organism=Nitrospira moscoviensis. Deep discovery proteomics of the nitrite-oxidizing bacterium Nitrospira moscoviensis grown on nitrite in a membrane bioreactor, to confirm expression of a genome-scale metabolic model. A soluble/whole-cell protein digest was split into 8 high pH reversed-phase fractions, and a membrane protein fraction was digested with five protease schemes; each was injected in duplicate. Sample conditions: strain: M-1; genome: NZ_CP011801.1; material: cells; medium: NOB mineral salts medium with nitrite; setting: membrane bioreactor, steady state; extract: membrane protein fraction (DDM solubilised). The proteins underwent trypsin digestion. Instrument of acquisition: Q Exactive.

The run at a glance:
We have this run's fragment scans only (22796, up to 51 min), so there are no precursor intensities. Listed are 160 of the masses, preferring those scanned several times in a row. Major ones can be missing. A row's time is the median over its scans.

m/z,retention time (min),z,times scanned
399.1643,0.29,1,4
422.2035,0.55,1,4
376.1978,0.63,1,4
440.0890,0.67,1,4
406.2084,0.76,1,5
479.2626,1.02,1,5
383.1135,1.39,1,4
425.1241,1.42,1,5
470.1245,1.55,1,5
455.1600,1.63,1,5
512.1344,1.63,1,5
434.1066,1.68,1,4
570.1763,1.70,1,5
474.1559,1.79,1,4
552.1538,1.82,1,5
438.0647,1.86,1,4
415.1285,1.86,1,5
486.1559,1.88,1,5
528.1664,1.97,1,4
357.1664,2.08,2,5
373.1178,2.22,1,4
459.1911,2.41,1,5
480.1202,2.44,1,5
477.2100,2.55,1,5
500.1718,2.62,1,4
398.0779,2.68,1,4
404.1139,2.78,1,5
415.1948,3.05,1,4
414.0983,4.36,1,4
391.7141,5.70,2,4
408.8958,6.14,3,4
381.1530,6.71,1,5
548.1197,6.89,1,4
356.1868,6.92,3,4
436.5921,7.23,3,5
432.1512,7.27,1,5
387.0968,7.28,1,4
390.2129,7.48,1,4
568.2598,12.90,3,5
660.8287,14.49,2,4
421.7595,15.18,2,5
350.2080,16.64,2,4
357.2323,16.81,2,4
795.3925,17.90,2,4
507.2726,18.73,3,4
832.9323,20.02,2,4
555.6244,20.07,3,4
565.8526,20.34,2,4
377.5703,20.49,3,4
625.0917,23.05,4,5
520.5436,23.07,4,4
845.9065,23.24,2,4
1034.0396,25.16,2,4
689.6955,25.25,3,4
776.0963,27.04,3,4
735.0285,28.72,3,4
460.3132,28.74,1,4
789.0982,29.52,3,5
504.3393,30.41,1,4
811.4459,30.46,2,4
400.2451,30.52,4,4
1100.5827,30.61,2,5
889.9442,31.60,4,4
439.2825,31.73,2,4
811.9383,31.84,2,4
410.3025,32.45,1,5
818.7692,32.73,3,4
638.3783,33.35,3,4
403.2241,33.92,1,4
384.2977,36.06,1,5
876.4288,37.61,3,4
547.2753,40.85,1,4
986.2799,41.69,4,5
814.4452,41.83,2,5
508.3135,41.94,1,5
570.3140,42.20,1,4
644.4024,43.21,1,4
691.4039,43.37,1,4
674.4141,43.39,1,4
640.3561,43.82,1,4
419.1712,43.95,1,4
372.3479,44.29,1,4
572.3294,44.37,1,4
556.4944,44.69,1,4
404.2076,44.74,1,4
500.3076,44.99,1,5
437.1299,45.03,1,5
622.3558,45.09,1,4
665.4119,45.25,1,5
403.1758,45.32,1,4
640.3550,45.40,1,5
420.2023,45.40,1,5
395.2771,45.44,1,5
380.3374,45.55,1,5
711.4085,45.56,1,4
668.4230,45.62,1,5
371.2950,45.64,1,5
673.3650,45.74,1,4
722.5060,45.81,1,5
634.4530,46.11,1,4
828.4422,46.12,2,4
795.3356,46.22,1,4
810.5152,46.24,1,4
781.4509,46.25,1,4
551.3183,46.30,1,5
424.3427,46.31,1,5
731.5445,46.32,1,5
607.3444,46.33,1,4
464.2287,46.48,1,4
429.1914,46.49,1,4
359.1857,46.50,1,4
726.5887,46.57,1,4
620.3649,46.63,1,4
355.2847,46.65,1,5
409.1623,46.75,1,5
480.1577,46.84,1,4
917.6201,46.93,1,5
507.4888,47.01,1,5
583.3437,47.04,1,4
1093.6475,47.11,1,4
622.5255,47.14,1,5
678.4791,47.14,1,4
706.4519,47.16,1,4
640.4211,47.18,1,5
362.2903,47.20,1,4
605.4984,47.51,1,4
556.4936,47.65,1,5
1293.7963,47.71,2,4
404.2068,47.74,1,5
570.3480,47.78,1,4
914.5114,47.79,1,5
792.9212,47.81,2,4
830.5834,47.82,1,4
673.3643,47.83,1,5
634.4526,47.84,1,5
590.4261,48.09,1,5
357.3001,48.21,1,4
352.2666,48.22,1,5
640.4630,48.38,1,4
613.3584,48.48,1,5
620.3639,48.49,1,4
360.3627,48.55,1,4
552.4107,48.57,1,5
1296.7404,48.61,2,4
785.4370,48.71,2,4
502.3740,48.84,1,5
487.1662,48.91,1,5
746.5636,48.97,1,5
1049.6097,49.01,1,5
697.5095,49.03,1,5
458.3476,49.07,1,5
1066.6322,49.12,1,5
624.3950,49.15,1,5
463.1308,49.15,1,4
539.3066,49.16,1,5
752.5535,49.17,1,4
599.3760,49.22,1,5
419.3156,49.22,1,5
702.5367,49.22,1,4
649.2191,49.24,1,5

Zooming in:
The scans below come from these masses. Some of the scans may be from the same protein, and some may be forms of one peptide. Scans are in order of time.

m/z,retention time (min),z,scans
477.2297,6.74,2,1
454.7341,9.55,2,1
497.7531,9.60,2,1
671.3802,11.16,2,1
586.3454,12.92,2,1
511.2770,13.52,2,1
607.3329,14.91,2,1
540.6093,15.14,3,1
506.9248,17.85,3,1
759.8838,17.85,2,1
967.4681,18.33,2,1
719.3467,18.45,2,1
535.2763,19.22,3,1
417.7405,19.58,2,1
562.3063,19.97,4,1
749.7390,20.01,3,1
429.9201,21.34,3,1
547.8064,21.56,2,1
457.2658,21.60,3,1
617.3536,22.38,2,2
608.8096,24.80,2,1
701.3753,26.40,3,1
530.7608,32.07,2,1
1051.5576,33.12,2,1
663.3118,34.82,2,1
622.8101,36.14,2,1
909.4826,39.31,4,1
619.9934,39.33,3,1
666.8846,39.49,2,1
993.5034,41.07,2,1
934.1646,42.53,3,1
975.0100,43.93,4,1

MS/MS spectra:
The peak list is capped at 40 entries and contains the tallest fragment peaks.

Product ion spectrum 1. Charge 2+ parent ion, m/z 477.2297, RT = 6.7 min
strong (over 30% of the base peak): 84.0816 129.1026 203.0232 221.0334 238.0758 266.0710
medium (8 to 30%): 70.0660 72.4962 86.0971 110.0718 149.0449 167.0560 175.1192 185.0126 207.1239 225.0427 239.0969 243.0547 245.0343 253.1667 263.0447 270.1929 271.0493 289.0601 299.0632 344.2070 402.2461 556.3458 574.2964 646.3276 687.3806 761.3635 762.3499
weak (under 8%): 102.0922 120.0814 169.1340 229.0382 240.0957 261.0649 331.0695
Peak assignments: y1 +R 175.1192, y6-CH4SO 646.3276, Imm-P 70.0660, Imm-K-NH3 84.0816, Imm-F 120.0814
Candidates, best first: {"KDM(+15.99)GSPFR": "low, 60%"}
Protein: Putative Signal peptide peptidase SppA (NITMOv2_3323, A0A0K2GFI8), if the peptide is right

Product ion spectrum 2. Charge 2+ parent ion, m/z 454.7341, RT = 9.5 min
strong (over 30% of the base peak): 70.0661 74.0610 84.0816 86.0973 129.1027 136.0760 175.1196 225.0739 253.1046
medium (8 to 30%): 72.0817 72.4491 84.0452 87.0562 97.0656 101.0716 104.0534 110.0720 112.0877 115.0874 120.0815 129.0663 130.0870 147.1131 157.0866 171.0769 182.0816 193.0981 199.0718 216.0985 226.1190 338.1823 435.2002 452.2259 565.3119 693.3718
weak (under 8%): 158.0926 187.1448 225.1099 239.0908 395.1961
Peak assignments: y1 +R 175.1196, y2 +Y 338.1823, y3 +N 452.2259, y4 +L 565.3119, y5 +Q 693.3718, b2 +TN 216.0985, y1-NH3 158.0926, y3-NH3 435.2002, b2-NH3 199.0718, a1 74.0610, Imm-Q-NH3 84.0452, Imm-L/I 86.0973, Imm-N 87.0562, Imm-Q 101.0716, Imm-R-NH3 112.0877, Imm-Y 136.0760
Candidates, best first: {"TNQLNYR": "high, 99%"}
Protein: Transporter (NITMOv2_1616, A0A0K2GAS0)

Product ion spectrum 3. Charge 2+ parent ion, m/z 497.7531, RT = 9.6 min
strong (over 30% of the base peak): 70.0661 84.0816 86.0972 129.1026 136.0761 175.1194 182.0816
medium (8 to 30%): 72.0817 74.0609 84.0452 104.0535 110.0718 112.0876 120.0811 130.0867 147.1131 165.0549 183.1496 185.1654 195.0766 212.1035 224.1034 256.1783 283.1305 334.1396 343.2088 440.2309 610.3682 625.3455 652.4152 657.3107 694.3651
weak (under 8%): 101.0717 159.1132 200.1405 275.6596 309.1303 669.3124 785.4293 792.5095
Peak assignments: y1 +Y 182.0816, y2 +T 283.1305, b2 +RV 256.1783, b6 625.3455, b5-H2O++ 275.6596, b7-H2O 694.3651, Imm-P 70.0661, Imm-V 72.0817, Imm-T 74.0609, Imm-R-NH3 112.0876, Imm-Y 136.0761
Candidates, best first: {"RVPNTGSTY": "medium, 65%"}
Protein: Transporter (NITMOv2_1616, A0A0K2GAS0), if the peptide is right

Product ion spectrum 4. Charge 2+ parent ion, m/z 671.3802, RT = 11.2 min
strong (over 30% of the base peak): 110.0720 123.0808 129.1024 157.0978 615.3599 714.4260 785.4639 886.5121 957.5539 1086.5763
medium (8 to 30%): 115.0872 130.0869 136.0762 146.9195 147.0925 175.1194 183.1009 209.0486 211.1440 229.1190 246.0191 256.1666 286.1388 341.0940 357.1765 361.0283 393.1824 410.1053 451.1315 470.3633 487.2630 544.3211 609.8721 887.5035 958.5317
Peak assignments: y5 544.3211, y6 +A 615.3599, y7 +V 714.4260, y8 +A 785.4639, y9 +T 886.5121, y10 +A 957.5539, b2 +VG 157.0978, b3 +V 256.1666, y1-NH3 130.0869, a2 129.1024, internal VE 229.1190, internal GVE 286.1388, internal GVEA 357.1765
Candidates, best first: {"VGVEATAVASGPRK": "high, 99%"}
Protein: Putative Signal peptide peptidase SppA (NITMOv2_3323, A0A0K2GFI8)

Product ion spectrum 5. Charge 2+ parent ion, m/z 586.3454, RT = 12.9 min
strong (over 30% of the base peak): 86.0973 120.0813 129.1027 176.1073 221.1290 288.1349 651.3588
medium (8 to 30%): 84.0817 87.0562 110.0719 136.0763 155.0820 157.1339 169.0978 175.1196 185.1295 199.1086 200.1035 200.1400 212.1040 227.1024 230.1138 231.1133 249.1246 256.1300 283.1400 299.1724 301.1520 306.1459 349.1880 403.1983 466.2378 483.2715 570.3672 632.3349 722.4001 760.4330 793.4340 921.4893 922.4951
Peak assignments: y1 +R 175.1196, y5 632.3349, y6 +K 760.4330, b2 +IA 185.1295, b3 +N 299.1724, a2 157.1339, Imm-K-NH3 84.0817, Imm-L/I 86.0973, Imm-N 87.0562
Candidates, best first: {"IANIKEQLSR": "medium, 80%"}
Protein: Putative Signal peptide peptidase SppA (NITMOv2_3323, A0A0K2GFI8), if the peptide is right

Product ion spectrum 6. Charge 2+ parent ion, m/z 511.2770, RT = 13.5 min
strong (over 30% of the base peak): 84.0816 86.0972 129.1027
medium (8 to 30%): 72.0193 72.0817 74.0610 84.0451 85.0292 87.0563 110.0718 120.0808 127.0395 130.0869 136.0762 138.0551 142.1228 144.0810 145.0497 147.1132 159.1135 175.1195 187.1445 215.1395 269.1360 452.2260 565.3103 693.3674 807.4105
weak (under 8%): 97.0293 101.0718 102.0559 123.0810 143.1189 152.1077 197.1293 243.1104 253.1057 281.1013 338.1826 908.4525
Relative to scan 2, the neutral mass is about 113.09 Da heavier. The peaks in common include scan 2's y1, y2, y3, y4 and y5.
Peak assignments: y1 +R 175.1195, y2 +Y 338.1826, y3 +N 452.2260, y4 +L 565.3103, y5 +Q 693.3674, y6 +N 807.4105, y7 +T 908.4525, b2 +LT 215.1395, b2-H2O 197.1293, a2 187.1445, Imm-T 74.0610, Imm-Q-NH3 84.0451, Imm-L/I 86.0972, Imm-N 87.0563, Imm-Q 101.0718, Imm-Y 136.0762
Candidates, best first: {"LTNQLNYR": "high, 99%"}
Protein: Transporter (NITMOv2_1616, A0A0K2GAS0)

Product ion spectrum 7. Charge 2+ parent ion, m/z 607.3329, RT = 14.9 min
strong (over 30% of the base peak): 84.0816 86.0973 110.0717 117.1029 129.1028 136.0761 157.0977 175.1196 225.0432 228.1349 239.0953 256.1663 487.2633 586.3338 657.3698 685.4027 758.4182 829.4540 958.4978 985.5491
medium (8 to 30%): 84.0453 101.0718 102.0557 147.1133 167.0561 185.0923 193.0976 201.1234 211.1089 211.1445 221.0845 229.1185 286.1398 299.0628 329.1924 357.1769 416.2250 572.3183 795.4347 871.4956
Against scan 4, the neutral mass is about 128.09 Da lighter. Recurring here: scan 4's b2 and b3. Shifted by that mass: that scan's y5 to 416.2250 (y4 here), y6 to 487.2633 (y5 here), y7 to 586.3338 (y6 here), y8 to 657.3698 (y7 here), y9 to 758.4182 (y8 here).
Peak assignments: y1 +R 175.1196, y3 +GP 329.1924, y4 +S 416.2250, y5 +A 487.2633, y6 +V 586.3338, y7 +A 657.3698, y8 +T 758.4182, y9 +A 829.4540, y10 +E 958.4978, b2 +VG 157.0977, b3 +V 256.1663, a2 129.1028, internal VE-CO 201.1234, internal VE-H2O 211.1089, internal VE 229.1185, internal GVE 286.1398, internal GVEA 357.1769, Imm-E-H2O 84.0453, Imm-E 102.0557
Candidates, best first: {"VGVEATAVASGPR": "high, 99%"}
Protein: Putative Signal peptide peptidase SppA (NITMOv2_3323, A0A0K2GFI8)

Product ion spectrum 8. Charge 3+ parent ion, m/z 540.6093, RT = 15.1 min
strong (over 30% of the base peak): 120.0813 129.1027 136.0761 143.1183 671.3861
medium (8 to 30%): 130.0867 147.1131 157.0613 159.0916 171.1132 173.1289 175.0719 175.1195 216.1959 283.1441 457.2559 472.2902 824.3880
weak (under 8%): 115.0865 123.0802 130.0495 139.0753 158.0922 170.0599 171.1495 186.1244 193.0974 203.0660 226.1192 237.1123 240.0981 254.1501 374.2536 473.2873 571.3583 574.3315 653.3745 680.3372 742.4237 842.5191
Peak assignments: y1 +R 175.1195, y4 +QLG 473.2873, y5 +T 574.3315, y6 +P 671.3861, y7 +A 742.4237, b2 +DS 203.0660, y1-NH3 158.0922, y6-H2O 653.3745, a2 175.0719
Candidates, best first: {"DSTGKIM(+15.99)EAPTQLGR": "fairly high, 90%"}
Protein: Transporter (NITMOv2_1616, A0A0K2GAS0)

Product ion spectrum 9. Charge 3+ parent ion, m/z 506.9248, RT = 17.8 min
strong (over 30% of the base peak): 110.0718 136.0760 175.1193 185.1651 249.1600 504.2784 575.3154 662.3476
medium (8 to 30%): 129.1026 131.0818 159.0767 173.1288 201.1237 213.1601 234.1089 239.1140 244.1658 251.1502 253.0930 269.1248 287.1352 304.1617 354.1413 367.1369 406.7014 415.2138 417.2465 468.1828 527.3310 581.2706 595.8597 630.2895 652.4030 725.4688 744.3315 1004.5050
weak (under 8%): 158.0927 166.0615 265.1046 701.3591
Peak assignments: y1 +R 175.1193, y2 +E 304.1617, y3 +L 417.2465, y4 +S 504.2784, y5 +A 575.3154, y6 +S 662.3476, y9 +DNI 1004.5050, b5 630.2895, b6 +N 744.3315, y1-NH3 158.0927, y2-NH3 287.1352, a2 249.1600, internal SA-CO 131.0818, internal SA 159.0767, internal IS-CO 173.1288, internal IS 201.1237, internal TH 239.1140, internal HD 253.0930, internal THD 354.1413, internal HDN 367.1369, internal THDN 468.1828, Imm-H 110.0718, Imm-Y 136.0760
Candidates, best first: {"YLTHDNISASLER": "high, 99%"}
Protein: Transporter (NITMOv2_1616, A0A0K2GAS0)

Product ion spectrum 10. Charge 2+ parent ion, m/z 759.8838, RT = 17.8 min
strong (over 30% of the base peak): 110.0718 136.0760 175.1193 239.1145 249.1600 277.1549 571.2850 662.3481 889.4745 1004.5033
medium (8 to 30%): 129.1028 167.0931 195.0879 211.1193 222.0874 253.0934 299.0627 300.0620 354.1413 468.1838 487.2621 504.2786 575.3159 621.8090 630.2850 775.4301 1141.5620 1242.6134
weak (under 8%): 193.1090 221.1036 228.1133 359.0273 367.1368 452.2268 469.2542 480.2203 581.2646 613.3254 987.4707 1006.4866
Same neutral mass as scan 9, in a different charge state and at about the same time. Recurring here: that scan's b5, y1, y4, y5, y6 and y9.
Peak assignments: y1 +R 175.1193, y4 +SLE 504.2786, y5 +A 575.3159, y6 +S 662.3481, y7 +I 775.4301, y8 +N 889.4745, y9 +D 1004.5033, y10 +H 1141.5620, y10++ 571.2850, y11 +T 1242.6134, y11++ 621.8090, b2 +YL 277.1549, b5 +THD 630.2850, y9-NH3 987.4707, a2 249.1600, internal TH-CO 211.1193, internal TH-H2O 221.1036, internal TH 239.1145, internal HD 253.0934, internal THD 354.1413, internal HDN 367.1368, internal THDN 468.1838, internal HDNI 480.2203, Imm-H 110.0718, Imm-Y 136.0760
Candidates, best first: {"YLTHDNISASLER": "high, 99%"}
Protein: Transporter (NITMOv2_1616, A0A0K2GAS0)

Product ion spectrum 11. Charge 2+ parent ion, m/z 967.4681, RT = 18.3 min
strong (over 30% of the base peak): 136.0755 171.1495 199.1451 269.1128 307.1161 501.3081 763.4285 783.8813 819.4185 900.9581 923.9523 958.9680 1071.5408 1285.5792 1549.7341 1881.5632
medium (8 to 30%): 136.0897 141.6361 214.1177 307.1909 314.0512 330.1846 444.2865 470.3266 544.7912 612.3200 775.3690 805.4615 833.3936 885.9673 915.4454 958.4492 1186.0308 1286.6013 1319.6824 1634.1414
Peak assignments: y2 +YS 269.1128, y11 1285.5792, b2 +VV 199.1451, b3 +M 330.1846, b6 +YRR 805.4615, b9++ +PGE 544.7912, b13++ 783.8813, b9-NH3 1071.5408, b13-NH3 1549.7341, b13-NH3++ 775.3690, a2 171.1495, parent-H2O++ 958.4492, parent-NH3++ 958.9680, internal NV 214.1177, Imm-Y 136.0755
Candidates, best first: {"VVMYRRPGEYSNNVYS": "fairly high, 90%"}
Protein: Putative Signal peptide peptidase SppA (NITMOv2_3323, A0A0K2GFI8)

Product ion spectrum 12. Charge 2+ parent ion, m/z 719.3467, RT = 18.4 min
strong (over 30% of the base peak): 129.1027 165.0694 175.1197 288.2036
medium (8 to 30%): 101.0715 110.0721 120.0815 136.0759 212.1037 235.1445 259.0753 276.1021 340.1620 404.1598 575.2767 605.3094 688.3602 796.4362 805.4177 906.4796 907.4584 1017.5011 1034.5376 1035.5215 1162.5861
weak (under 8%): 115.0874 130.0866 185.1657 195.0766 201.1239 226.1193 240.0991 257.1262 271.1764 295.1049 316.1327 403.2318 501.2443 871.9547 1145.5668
Peak assignments: y1 +R 175.1197, y2 +I 288.2036, y3 +D 403.2318, y5 +AM 605.3094, y7 +SI 805.4177, y8 +T 906.4796, y9 +Q 1034.5376, y10 +Q 1162.5861, b2 +M(+15.99)Q 276.1021, b3 +Q 404.1598, y2-NH3 271.1764, y9-NH3 1017.5011, y10-NH3 1145.5668, b2-CH4SO 212.1037, b2-NH3 259.0753, b3-CH4SO 340.1620, internal SI 201.1239, internal QQ 257.1262, Imm-Q 101.0715
Candidates, best first: {"M(+15.99)QQQTSIAMDIR": "high, 99%"}
Protein: Putative RsbT co-antagonist protein rsbRA (NITMOv2_2687, A0A0K2GE18)

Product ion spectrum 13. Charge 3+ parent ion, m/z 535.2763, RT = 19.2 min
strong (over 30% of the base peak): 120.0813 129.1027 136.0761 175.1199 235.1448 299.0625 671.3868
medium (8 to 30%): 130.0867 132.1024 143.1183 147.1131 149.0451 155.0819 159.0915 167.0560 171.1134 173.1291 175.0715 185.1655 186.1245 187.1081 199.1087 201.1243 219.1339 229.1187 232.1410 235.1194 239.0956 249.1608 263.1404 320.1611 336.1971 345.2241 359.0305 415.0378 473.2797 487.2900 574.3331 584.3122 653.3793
Against scan 8, this peptide measures about 16.00 Da lighter. The peaks in common include scan 8's y1, y4, y5 and y6.
Peak assignments: y1 +R 175.1199, y2 +G 232.1410, y3 +L 345.2241, y4 +Q 473.2797, y5 +T 574.3331, y6 +P 671.3868, y6++ 336.1971, y6-H2O 653.3793, b6-H2O 584.3122, a2 175.0715
Candidates, best first: {"DSTGKIMEAPTQLGR": "fairly high, 90%"}
Protein: Transporter (NITMOv2_1616, A0A0K2GAS0)

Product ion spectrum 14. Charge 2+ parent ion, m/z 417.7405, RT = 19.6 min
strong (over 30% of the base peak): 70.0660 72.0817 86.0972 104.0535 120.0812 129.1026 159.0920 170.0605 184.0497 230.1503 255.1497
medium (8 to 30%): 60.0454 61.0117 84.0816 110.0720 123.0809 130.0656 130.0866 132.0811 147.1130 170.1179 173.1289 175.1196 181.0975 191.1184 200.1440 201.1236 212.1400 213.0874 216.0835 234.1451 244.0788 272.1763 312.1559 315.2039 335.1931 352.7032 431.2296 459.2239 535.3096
Peak assignments: y2 +KS 234.1451, y3 +T 335.1931, y5 +SL 535.3096, a2 272.1763, Imm-S 60.0454, Imm-K-NH3 84.0816, Imm-L/I 86.0972, Imm-W 159.0920
Candidates, best first: {"WLSLTKS": "fairly high, 95%"}
Protein: Transporter (NITMOv2_1616, A0A0K2GAS0)

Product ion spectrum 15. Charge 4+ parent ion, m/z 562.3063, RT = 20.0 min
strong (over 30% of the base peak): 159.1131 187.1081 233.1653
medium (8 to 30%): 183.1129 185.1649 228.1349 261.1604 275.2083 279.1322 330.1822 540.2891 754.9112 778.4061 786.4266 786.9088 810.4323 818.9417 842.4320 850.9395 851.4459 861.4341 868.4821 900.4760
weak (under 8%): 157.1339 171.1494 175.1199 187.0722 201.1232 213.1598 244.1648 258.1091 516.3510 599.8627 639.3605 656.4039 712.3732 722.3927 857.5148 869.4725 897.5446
Peak assignments: y2 +KK 275.2083, y4 +QI 516.3510, y6 +M(+15.99)D 778.4061, y12++ 722.3927, y13++ +E 786.9088, y14++ +Q 850.9395, y15++ +V 900.4760, b2 +FL 261.1604, y13-CH4SO++ 754.9112, y14-CH4SO++ 818.9417, y15-CH4SO++ 868.4821, b3-H2O 330.1822, b8-H2O 842.4320, a2 233.1653, y14++ 13C 851.4459
Candidates, best first: {"FLSVVQEGRPNLQM(+15.99)DQIKK": "fairly high, 90%"}
Protein: Putative Signal peptide peptidase SppA (NITMOv2_3323, A0A0K2GFI8)

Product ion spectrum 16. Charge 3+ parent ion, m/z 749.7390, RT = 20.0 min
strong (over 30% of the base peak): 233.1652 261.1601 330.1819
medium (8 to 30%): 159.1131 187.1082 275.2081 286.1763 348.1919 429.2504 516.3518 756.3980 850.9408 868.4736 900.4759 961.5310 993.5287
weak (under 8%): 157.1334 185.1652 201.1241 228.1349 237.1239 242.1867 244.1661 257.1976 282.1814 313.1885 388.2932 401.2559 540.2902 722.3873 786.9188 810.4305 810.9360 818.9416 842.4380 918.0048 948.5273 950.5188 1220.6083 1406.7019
Peak assignments: y2 +KK 275.2081, y3 +I 388.2932, y4 +Q 516.3518, y12++ 722.3873, y13++ +E 786.9188, y14++ +Q 850.9408, y15++ +V 900.4759, y17++ +SV 993.5287, b2 +FL 261.1601, b3 +S 348.1919, y2-H2O 257.1976, y14-CH4SO++ 818.9416, y15-CH4SO++ 868.4736, y17-CH4SO++ 961.5310, b3-H2O 330.1819, b4-H2O 429.2504, b8-H2O 842.4380, a2 233.1652, internal SV-CO 159.1131, internal SV 187.1082, internal LS 201.1241, internal VQ 228.1349, internal IK 242.1867, internal SVV 286.1763
Candidates, best first: {"FLSVVQEGRPNLQM(+15.99)DQIKK isolated at M+1": "high, 99%"}
Protein: Putative Signal peptide peptidase SppA (NITMOv2_3323, A0A0K2GFI8)

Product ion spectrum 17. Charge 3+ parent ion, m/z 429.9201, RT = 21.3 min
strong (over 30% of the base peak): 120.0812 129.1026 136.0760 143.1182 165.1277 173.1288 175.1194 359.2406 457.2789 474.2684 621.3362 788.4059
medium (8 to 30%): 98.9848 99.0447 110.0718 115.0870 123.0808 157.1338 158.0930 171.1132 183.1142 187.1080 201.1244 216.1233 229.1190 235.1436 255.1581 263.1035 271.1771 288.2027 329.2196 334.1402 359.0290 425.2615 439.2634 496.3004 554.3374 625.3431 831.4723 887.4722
Peak assignments: y1 +R 175.1194, y2 +I 288.2027, y3 +A 359.2406, y4 +D 474.2684, y5 +F 621.3362, y7 +PL 831.4723, b2 +SL 201.1244, b3 +K 329.2196, b4 +Q 457.2789, b5 +P 554.3374, y1-NH3 158.0930, y2-NH3 271.1771, b2-H2O 183.1142, b4-H2O 439.2634, a2 173.1288, internal FD 263.1035, internal FDA 334.1402, Imm-F 120.0812
Candidates, best first: {"SLKQPLFDAIR": "high, 99%"}
Protein: Putative RsbT co-antagonist protein rsbRA (NITMOv2_2687, A0A0K2GE18)

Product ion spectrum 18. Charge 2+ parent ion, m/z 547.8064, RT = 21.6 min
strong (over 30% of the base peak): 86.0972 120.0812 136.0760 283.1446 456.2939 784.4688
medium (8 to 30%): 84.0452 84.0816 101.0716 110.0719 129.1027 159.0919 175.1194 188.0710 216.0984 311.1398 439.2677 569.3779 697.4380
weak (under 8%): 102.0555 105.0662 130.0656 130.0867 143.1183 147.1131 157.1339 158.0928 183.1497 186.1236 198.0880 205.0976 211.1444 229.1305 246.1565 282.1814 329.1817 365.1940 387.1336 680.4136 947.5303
Peak assignments: y1 +R 175.1194, y2 +A 246.1565, y4 +PI 456.2939, y5 +I 569.3779, y6 +Q 697.4380, y7 +S 784.4688, y8 +Y 947.5303, b2 +FY 311.1398, y1-NH3 158.0928, y2-NH3 229.1305, y4-NH3 439.2677, y6-NH3 680.4136, a2 283.1446, internal IP-CO 183.1497, internal SQ-H2O 198.0880, internal IP 211.1444, internal SQ 216.0984, internal PIA 282.1814, internal SQI 329.1817, Imm-Q-NH3 84.0452, Imm-L/I 86.0972, Imm-Q 101.0716, Imm-F 120.0812, Imm-Y 136.0760
Candidates, best first: {"FYSQIPIAR": "high, 99%"}
Protein: Transporter (NITMOv2_1616, A0A0K2GAS0)

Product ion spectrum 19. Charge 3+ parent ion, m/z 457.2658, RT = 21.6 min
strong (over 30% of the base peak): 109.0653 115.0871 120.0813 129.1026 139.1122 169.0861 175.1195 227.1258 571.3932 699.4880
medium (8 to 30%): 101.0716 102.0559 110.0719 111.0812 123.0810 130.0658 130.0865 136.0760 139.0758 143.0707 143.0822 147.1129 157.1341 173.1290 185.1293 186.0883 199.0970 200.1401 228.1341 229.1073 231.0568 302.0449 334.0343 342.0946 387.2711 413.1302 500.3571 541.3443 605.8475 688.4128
Peak assignments: y1 +R 175.1195, y3 +VL 387.2711, y4 +L 500.3571, y5 +A 571.3932, y6 +K 699.4880, b2 +AA 143.0822, y11-NH3++ 605.8475, a2 115.0871, Imm-Q 101.0716
Candidates, best first: {"AAQDDAVKALVLR": "high, 99%"}
Protein: Putative Signal peptide peptidase SppA (NITMOv2_3323, A0A0K2GFI8)

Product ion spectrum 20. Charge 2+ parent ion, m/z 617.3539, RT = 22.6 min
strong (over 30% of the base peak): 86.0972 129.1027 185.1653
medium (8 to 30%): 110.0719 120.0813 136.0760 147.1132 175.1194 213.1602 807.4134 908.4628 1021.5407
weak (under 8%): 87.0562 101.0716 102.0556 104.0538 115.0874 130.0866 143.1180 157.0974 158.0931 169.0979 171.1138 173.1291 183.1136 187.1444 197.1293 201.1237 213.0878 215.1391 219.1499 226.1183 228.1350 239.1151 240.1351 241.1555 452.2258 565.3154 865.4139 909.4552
Against scan 6, the neutral mass is about 212.15 Da heavier. Shared peaks include scan 6's y1, y3, y4, y6 and y7.
Peak assignments: y1 +R 175.1194, y3 +NY 452.2258, y4 +L 565.3154, y6 +NQ 807.4134, y7 +T 908.4628, y8 +L 1021.5407, b2 +LV 213.1602, y1-NH3 158.0931, a2 185.1653, internal LT-CO 187.1444, internal LT-H2O 197.1293, internal LT 215.1391, internal LN 228.1350, Imm-L/I 86.0972, Imm-N 87.0562, Imm-Q 101.0716, Imm-Y 136.0760
Candidates, best first: {"LVLTNQLNYR": "high, 99%"}
Protein: Transporter (NITMOv2_1616, A0A0K2GAS0)

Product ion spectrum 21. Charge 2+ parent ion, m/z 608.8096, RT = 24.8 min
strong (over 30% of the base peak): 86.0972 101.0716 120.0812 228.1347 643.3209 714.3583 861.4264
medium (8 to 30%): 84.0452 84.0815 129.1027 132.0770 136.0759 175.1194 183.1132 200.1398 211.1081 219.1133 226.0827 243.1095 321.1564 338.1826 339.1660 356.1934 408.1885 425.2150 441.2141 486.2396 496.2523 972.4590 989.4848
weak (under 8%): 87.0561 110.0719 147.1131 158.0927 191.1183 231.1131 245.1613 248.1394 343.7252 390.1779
Peak assignments: y1 +R 175.1194, y2 +Y 338.1826, y3 +S 425.2150, y4 +A 496.2523, y5 +F 643.3209, y6 +A 714.3583, y7 +F 861.4264, y8 +Q 989.4848, b2 +LN 228.1347, b3 +Q 356.1934, y1-NH3 158.0927, y2-NH3 321.1564, y3-NH3 408.1885, y8-NH3 972.4590, b2-NH3 211.1081, b3-NH3 339.1660, b4-NH3 486.2396, a2 200.1398, internal FA-CO 191.1183, internal FA 219.1133, internal NQ 243.1095, internal NQF 390.1779, Imm-Q-NH3 84.0452, Imm-L/I 86.0972, Imm-N 87.0561, Imm-Q 101.0716, Imm-F 120.0812, Imm-Y 136.0759
Candidates, best first: {"LNQFAFASYR": "high, 99%"}
Protein: Transporter (NITMOv2_1616, A0A0K2GAS0)

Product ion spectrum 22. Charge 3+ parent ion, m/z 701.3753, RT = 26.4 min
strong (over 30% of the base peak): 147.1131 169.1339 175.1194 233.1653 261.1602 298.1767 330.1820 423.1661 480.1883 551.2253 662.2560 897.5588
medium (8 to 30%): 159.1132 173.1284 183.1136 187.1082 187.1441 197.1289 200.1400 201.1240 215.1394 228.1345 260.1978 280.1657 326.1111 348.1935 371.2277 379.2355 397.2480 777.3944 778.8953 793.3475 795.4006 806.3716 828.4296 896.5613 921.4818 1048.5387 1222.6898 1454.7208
Compared with scan 15, this peptide measures about 144.09 Da lighter. Shared peaks include that scan's b2. Shifted by that mass, divided by the ion's charge: that scan's y14++ to 778.8953 (y13++ here), y15++ to 828.4296 (y14++ here).
Peak assignments: y1 +K 147.1131, y2 +I 260.1978, y13++ 778.8953, y14++ +V 828.4296, y16++ +SV 921.4818, b2 +FL 261.1602, b3 +S 348.1935, y3-NH3 371.2277, b3-H2O 330.1820, a2 233.1653
Candidates, best first: {"FLSVVQEGRPNLQMDQIK": "fairly high, 90%"}
Protein: Putative Signal peptide peptidase SppA (NITMOv2_3323, A0A0K2GFI8)

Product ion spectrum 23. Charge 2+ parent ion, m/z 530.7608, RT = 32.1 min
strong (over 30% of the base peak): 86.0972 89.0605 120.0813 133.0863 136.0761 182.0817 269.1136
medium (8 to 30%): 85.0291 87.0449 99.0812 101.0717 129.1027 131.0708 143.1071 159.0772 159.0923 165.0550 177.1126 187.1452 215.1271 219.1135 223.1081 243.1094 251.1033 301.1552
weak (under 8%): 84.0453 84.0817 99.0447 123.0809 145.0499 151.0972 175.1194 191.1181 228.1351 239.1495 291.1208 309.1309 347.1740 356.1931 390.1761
Against scan 21, the neutral mass is about 156.10 Da lighter. The peaks in common include scan 21's b2 and b3. Moved by the same mass: scan 21's y2 to 182.0817 (y1 here), y3 to 269.1136 (y2 here).
Peak assignments: y1 +Y 182.0817, y2 +S 269.1136, b2 +LN 228.1351, b3 +Q 356.1931, y2-H2O 251.1033, internal QFA 347.1740, internal NQF 390.1761, Imm-Q-NH3 84.0453, Imm-L/I 86.0972, Imm-Q 101.0717, Imm-F 120.0813, Imm-Y 136.0761
Candidates, best first: {"LNQFAFASY": "fairly high, 95%"}
Protein: Transporter (NITMOv2_1616, A0A0K2GAS0)

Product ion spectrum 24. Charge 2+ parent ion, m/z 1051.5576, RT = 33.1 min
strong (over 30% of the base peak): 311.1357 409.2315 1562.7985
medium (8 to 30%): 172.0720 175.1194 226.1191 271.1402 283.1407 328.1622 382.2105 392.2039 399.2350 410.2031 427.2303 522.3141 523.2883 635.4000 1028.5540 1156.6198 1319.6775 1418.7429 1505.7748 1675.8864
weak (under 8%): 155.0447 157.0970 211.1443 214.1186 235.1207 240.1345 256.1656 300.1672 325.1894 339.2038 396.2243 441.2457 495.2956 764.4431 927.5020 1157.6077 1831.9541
Peak assignments: y1 +R 175.1194, y3 +PH 409.2315, y4 +I 522.3141, y5 +L 635.4000, y6 +E 764.4431, y7 +Y 927.5020, y8 +T 1028.5540, y9 +Q 1156.6198, y10 +Y 1319.6775, y11 +V 1418.7429, y12 +S 1505.7748, y13 +G 1562.7985, y14 +I 1675.8864, b2 +GN 172.0720, b3 +V 271.1402, b4 +G 328.1622, b5 +V 427.2303, y3-NH3 392.2039, b2-NH3 155.0447, b4-NH3 311.1357, b5-NH3 410.2031, b6-NH3 523.2883, b12-H2O 1157.6077, a4 300.1672, a5 399.2350, internal VG 157.0970, internal IP 211.1443, internal NV 214.1186, internal PH 235.1207, internal VGV 256.1656
Candidates, best first: {"GNVGVIGSVYQTYELIPHR": "high, 99%"}
Protein: Transporter (NITMOv2_1616, A0A0K2GAS0)

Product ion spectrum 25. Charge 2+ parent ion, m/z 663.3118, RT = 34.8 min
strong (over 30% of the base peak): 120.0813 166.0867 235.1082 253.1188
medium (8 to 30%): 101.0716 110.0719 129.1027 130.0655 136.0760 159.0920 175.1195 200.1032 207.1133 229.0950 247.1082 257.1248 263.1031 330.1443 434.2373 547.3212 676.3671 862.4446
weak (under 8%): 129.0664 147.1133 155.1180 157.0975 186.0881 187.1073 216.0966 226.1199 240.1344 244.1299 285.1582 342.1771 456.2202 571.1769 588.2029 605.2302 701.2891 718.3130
Peak assignments: y1 +F 166.0867, y2 +S 253.1188, b2 +DF 263.1031, b5 +NNN 605.2302, b6 +L 718.3130, b5-NH3 588.2029, b6-NH3 701.2891, a2 235.1082, internal GV-CO 129.1027, internal GV 157.0975, internal QG 186.0881, internal VS 187.1073, internal AQ 200.1032, internal GVS-H2O 226.1199, internal NN 229.0950, internal GVS 244.1299, internal AQG 257.1248, internal QGV 285.1582, internal NNL 342.1771, internal NNNL 456.2202, Imm-Q 101.0716, Imm-F 120.0813
Candidates, best first: {"DFNNNLAQGVSF": "fairly high, 90%"}
Protein: Transporter (NITMOv2_1616, A0A0K2GAS0)

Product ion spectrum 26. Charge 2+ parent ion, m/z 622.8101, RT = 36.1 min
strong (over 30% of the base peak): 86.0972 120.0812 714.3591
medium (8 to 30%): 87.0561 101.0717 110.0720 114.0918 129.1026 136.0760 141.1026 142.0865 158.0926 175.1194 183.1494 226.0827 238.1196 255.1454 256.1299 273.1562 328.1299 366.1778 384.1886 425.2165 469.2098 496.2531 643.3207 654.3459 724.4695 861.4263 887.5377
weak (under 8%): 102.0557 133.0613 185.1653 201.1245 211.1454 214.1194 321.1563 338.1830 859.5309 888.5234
Against scan 21, this peptide measures about 28.00 Da heavier. Recurring here: that scan's y1, y2, y3, y4, y5, y6 and y7. Shifted by that mass: scan 21's b2 to 256.1299, b3 to 384.1886.
Peak assignments: y1 +R 175.1194, y2 +Y 338.1830, y3 +S 425.2165, y4 +A 496.2531, y5 +F 643.3207, y6 +A 714.3591, y7 +F 861.4263, b1 +(+27.99)-L 142.0865, b2 +N 256.1299, b3 +Q 384.1886, y1-NH3 158.0926, y2-NH3 321.1563, b2-H2O 238.1196, b3-H2O 366.1778, a1 114.0918, internal FASY 469.2098, Imm-L/I 86.0972, Imm-N 87.0561, Imm-Q 101.0717, Imm-F 120.0812, Imm-Y 136.0760
Candidates, best first: {"(+27.99)-LNQFAFASYR": "fairly high, 85%"}
Protein: Transporter (NITMOv2_1616, A0A0K2GAS0)

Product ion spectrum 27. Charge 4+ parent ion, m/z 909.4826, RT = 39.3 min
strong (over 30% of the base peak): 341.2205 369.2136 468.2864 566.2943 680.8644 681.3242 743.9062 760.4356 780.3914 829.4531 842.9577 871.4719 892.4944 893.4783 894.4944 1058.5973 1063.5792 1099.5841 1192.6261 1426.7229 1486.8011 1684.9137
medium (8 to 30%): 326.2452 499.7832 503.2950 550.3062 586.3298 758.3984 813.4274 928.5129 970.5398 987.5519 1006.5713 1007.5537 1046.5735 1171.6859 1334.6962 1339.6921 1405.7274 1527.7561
Peak assignments: y4 503.2950, y6 +KE 760.4356, y8 +NI 987.5519, y9 +A 1058.5973, y10 +I 1171.6859, y13 +PSM 1486.8011, y13++ 743.9062, y15 +PT 1684.9137, y15++ 842.9577, y16++ +V 892.4944, b3 +VLL 326.2452, b5 +ME 586.3298, b8 +VSG 829.4531, b9 +V 928.5129, y8-NH3 970.5398
Candidates, best first: {"VLLMEVSGVISSQEGDGFVPTPSMIANIKEQLSR isolated at M+3": "fairly high, 90%"}
Protein: Putative Signal peptide peptidase SppA (NITMOv2_3323, A0A0K2GFI8)

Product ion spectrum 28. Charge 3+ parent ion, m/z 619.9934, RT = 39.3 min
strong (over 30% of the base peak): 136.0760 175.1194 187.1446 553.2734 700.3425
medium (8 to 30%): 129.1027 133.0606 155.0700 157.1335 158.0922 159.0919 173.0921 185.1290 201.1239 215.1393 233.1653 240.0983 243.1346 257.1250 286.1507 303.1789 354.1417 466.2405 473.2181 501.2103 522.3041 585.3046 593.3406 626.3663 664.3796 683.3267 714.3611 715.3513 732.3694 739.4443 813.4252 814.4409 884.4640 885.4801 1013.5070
Peak assignments: y1 +R 175.1194, y2 +Q 303.1789, y3 +Y 466.2405, y4 +S 553.2734, y5 +F 700.3425, y6 +L 813.4252, y7 +A 884.4640, y8 +E 1013.5070, b2 +TI 215.1393, b5 +QQN 585.3046, b6 +F 732.3694, y1-NH3 158.0922, y2-NH3 286.1507, b6-H2O 714.3611, a2 187.1446, internal AL-CO 157.1335, internal AL 185.1290, internal IE 243.1346, internal QQ 257.1250, Imm-Y 136.0760
Candidates, best first: {"TIQQNFIEALFSYQR": "fairly high, 90%"}
Protein: Putative Outer membrane protein TolC (NITMOv2_2412, A0A0K2GDZ7)

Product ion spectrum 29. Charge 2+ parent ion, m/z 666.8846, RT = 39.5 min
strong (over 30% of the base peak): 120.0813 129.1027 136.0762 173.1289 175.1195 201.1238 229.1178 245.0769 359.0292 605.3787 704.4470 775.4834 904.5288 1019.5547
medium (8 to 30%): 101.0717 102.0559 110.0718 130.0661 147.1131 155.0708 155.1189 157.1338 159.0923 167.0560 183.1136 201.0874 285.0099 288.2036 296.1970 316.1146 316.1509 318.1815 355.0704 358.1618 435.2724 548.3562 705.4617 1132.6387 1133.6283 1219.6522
Peak assignments: y1 +R 175.1195, y2 +L 288.2036, y3 +F 435.2724, y4 +L 548.3562, y5 +G 605.3787, y6 +V 704.4470, y7 +A 775.4834, y8 +E 904.5288, y9 +D 1019.5547, y10 +L 1132.6387, b2 +LS 201.1238, b2-H2O 183.1136, b3-H2O 296.1970, a2 173.1289, internal EA 201.0874, internal LD 229.1178, internal DE 245.0769, internal DEA 316.1146, internal SLD 316.1509, internal GLF 318.1815, internal LDE 358.1618, Imm-E 102.0559, Imm-F 120.0813
Candidates, best first: {"LSLDEAVGLFLR": "high, 99%"}
Protein: Putative Outer membrane protein TolC (NITMOv2_2412, A0A0K2GDZ7)

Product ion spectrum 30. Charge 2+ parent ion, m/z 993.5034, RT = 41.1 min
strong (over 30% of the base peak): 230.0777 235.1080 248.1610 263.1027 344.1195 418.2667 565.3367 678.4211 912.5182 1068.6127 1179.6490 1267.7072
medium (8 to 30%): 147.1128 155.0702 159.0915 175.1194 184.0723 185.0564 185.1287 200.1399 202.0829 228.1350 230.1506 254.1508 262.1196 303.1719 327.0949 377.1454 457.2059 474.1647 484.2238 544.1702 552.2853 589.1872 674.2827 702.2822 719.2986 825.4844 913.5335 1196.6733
Peak assignments: y1 +K 147.1128, y2 +T 248.1610, y4 +GI 418.2667, y5 +F 565.3367, y6 +I 678.4211, y7 +F 825.4844, y8 +S 912.5182, y10 +GV 1068.6127, y11 +Q 1196.6733, y12 +A 1267.7072, b2 +DF 263.1027, b3 +N 377.1454, b6 +N(+0.98)NL 719.2986, y2-H2O 230.1506, y11-NH3 1179.6490, b4-H2O 474.1647, b5-NH3 589.1872, b6-NH3 702.2822, a2 235.1080, internal LA 185.1287, internal NL-CO 200.1399, internal NN(+0.98)-CO 202.0829, internal NL 228.1350, internal NN(+0.98) 230.0777, internal FN 262.1196, internal NN(+0.98)N 344.1195, internal NN(+0.98)NL 457.2059
Candidates, best first: {"DFNN(+0.98)NLAQGVSFIFGITK": "low, 50%", "DFNNN(+0.98)LAQGVSFIFGITK": "low, 45%"}
Protein: Transporter (NITMOv2_1616, A0A0K2GAS0)

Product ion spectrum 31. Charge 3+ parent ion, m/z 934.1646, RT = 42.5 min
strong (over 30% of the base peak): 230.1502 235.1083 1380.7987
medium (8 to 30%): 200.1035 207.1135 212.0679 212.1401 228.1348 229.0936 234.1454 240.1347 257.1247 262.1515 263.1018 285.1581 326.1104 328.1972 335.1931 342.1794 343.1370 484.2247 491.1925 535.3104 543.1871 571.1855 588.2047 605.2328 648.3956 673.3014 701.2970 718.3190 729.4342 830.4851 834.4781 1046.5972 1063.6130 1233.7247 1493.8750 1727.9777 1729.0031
Relative to scan 25, the neutral mass is about 1474.86 Da heavier. The peaks in common include scan 25's b2, b5 and b6. Moved by the same mass: scan 25's y2 to 1727.9777 (y15 here).
Peak assignments: y2 +KS 234.1454, y3 +T 335.1931, y5 +SL 535.3104, y6 +L 648.3956, y7 +W 834.4781, y9 +TK 1063.6130, y11 +GI 1233.7247, y12 +F 1380.7987, y13 +I 1493.8750, y15 +SF 1727.9777, b2 +DF 263.1018, b4 +NN 491.1925, b5 +N 605.2328, b6 +L 718.3190, y9-NH3 1046.5972, b5-NH3 588.2047, b6-NH3 701.2970, a2 235.1083, internal AQ 200.1035, internal TK-H2O 212.1401, internal NL 228.1348, internal NN 229.0936, internal TK 230.1502, internal AQG 257.1247, internal QGV 285.1581, internal NNL 342.1794, internal NNN 343.1370
Candidates, best first: {"DFNNNLAQGVSFIFGITKWLSLTKS": "high, 99%"}
Protein: Transporter (NITMOv2_1616, A0A0K2GAS0)

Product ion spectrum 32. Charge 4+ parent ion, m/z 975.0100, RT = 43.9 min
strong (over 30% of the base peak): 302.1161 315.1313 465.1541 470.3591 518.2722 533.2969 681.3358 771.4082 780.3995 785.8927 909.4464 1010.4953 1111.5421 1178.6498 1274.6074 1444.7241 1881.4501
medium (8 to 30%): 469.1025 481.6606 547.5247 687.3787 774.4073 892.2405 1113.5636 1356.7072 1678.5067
Peak assignments: y4 518.2722, y5 +Y 681.3358, y6 +V 780.3995, y7 +E 909.4464, y8 +T 1010.4953, y9 +T 1111.5421, y10 +Y 1274.6074, y12 +GL 1444.7241, internal WD 302.1161, internal DAQ 315.1313
Candidates, best first: {"GAEDAQQLVKDLWDLTVLLDNLGLYTTEVYQQSR isolated at M+2": "low, 55%"}
Protein: Putative RsbT co-antagonist protein rsbRA (NITMOv2_2687, A0A0K2GE18), if the peptide is right

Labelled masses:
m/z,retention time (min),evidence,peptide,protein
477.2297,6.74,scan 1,KDM(+15.99)GSPFR (uncertain),"Putative Signal peptide peptidase SppA (A0A0K2GFI8), if the peptide is right"
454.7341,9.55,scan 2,TNQLNYR,Transporter (A0A0K2GAS0)
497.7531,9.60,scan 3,RVPNTGSTY (uncertain),"Transporter (A0A0K2GAS0), if the peptide is right"
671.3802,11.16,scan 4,VGVEATAVASGPRK,Putative Signal peptide peptidase SppA (A0A0K2GFI8)
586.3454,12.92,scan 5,IANIKEQLSR (uncertain),"Putative Signal peptide peptidase SppA (A0A0K2GFI8), if the peptide is right"
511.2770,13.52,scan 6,LTNQLNYR,Transporter (A0A0K2GAS0)
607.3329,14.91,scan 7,VGVEATAVASGPR,Putative Signal peptide peptidase SppA (A0A0K2GFI8)
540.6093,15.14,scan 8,DSTGKIM(+15.99)EAPTQLGR,Transporter (A0A0K2GAS0)
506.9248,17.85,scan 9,YLTHDNISASLER,Transporter (A0A0K2GAS0)
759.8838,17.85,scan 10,YLTHDNISASLER,Transporter (A0A0K2GAS0)
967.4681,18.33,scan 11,VVMYRRPGEYSNNVYS,Putative Signal peptide peptidase SppA (A0A0K2GFI8)
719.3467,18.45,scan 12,M(+15.99)QQQTSIAMDIR,Putative RsbT co-antagonist protein rsbRA (A0A0K2GE18)
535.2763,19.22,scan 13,DSTGKIMEAPTQLGR,Transporter (A0A0K2GAS0)
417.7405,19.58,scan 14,WLSLTKS,Transporter (A0A0K2GAS0)
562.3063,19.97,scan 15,FLSVVQEGRPNLQM(+15.99)DQIKK,Putative Signal peptide peptidase SppA (A0A0K2GFI8)
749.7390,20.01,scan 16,FLSVVQEGRPNLQM(+15.99)DQIKK isolated at M+1,Putative Signal peptide peptidase SppA (A0A0K2GFI8)
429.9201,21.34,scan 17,SLKQPLFDAIR,Putative RsbT co-antagonist protein rsbRA (A0A0K2GE18)
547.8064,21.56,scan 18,FYSQIPIAR,Transporter (A0A0K2GAS0)
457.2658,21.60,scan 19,AAQDDAVKALVLR,Putative Signal peptide peptidase SppA (A0A0K2GFI8)
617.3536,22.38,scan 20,LVLTNQLNYR,Transporter (A0A0K2GAS0)
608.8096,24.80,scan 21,LNQFAFASYR,Transporter (A0A0K2GAS0)
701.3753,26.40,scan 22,FLSVVQEGRPNLQMDQIK,Putative Signal peptide peptidase SppA (A0A0K2GFI8)
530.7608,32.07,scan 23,LNQFAFASY,Transporter (A0A0K2GAS0)
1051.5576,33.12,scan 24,GNVGVIGSVYQTYELIPHR,Transporter (A0A0K2GAS0)
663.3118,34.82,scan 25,DFNNNLAQGVSF,Transporter (A0A0K2GAS0)
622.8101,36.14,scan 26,(+27.99)-LNQFAFASYR,Transporter (A0A0K2GAS0)
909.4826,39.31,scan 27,VLLMEVSGVISSQEGDGFVPTPSMIANIKEQLSR isolated at M+3,Putative Signal peptide peptidase SppA (A0A0K2GFI8)
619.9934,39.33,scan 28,TIQQNFIEALFSYQR,Putative Outer membrane protein TolC (A0A0K2GDZ7)
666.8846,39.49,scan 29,LSLDEAVGLFLR,Putative Outer membrane protein TolC (A0A0K2GDZ7)
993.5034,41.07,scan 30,DFNN(+0.98)NLAQGVSFIFGITK (site uncertain),Transporter (A0A0K2GAS0)
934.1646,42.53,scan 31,DFNNNLAQGVSFIFGITKWLSLTKS,Transporter (A0A0K2GAS0)
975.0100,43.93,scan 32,GAEDAQQLVKDLWDLTVLLDNLGLYTTEVYQQSR isolated at M+2 (uncertain),"Putative RsbT co-antagonist protein rsbRA (A0A0K2GE18), if the peptide is right"

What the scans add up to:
- Scans 2, 6, 8, 9, 10, 13, 14, 18, 20, 21, 23, 24, 25, 26, 30 and 31: 13 peptides of Transporter (NITMOv2_1616, A0A0K2GAS0). These scans cover residues 182-225, 254-276 and 328-361 of its 361 residues. Scan 3 may belong here too.
- Scans 4, 7, 11, 15, 16, 19, 22 and 27: 7 peptides of Putative Signal peptide peptidase SppA (NITMOv2_3323, A0A0K2GFI8). These scans cover residues 44-90, 168-181, 209-227 and 269-284 of its 317 residues. Scans 1 and 5 may belong here too.
- Scans 12 and 17: 2 peptides of Putative RsbT co-antagonist protein rsbRA (NITMOv2_2687, A0A0K2GE18). These scans cover residues 1-12 and 98-108 of its 284 residues. Scan 32 may belong here too.
- Scans 28 and 29: 2 peptides of Putative Outer membrane protein TolC (NITMOv2_2412, A0A0K2GDZ7). These scans cover residues 52-63 and 413-427 of its 442 residues.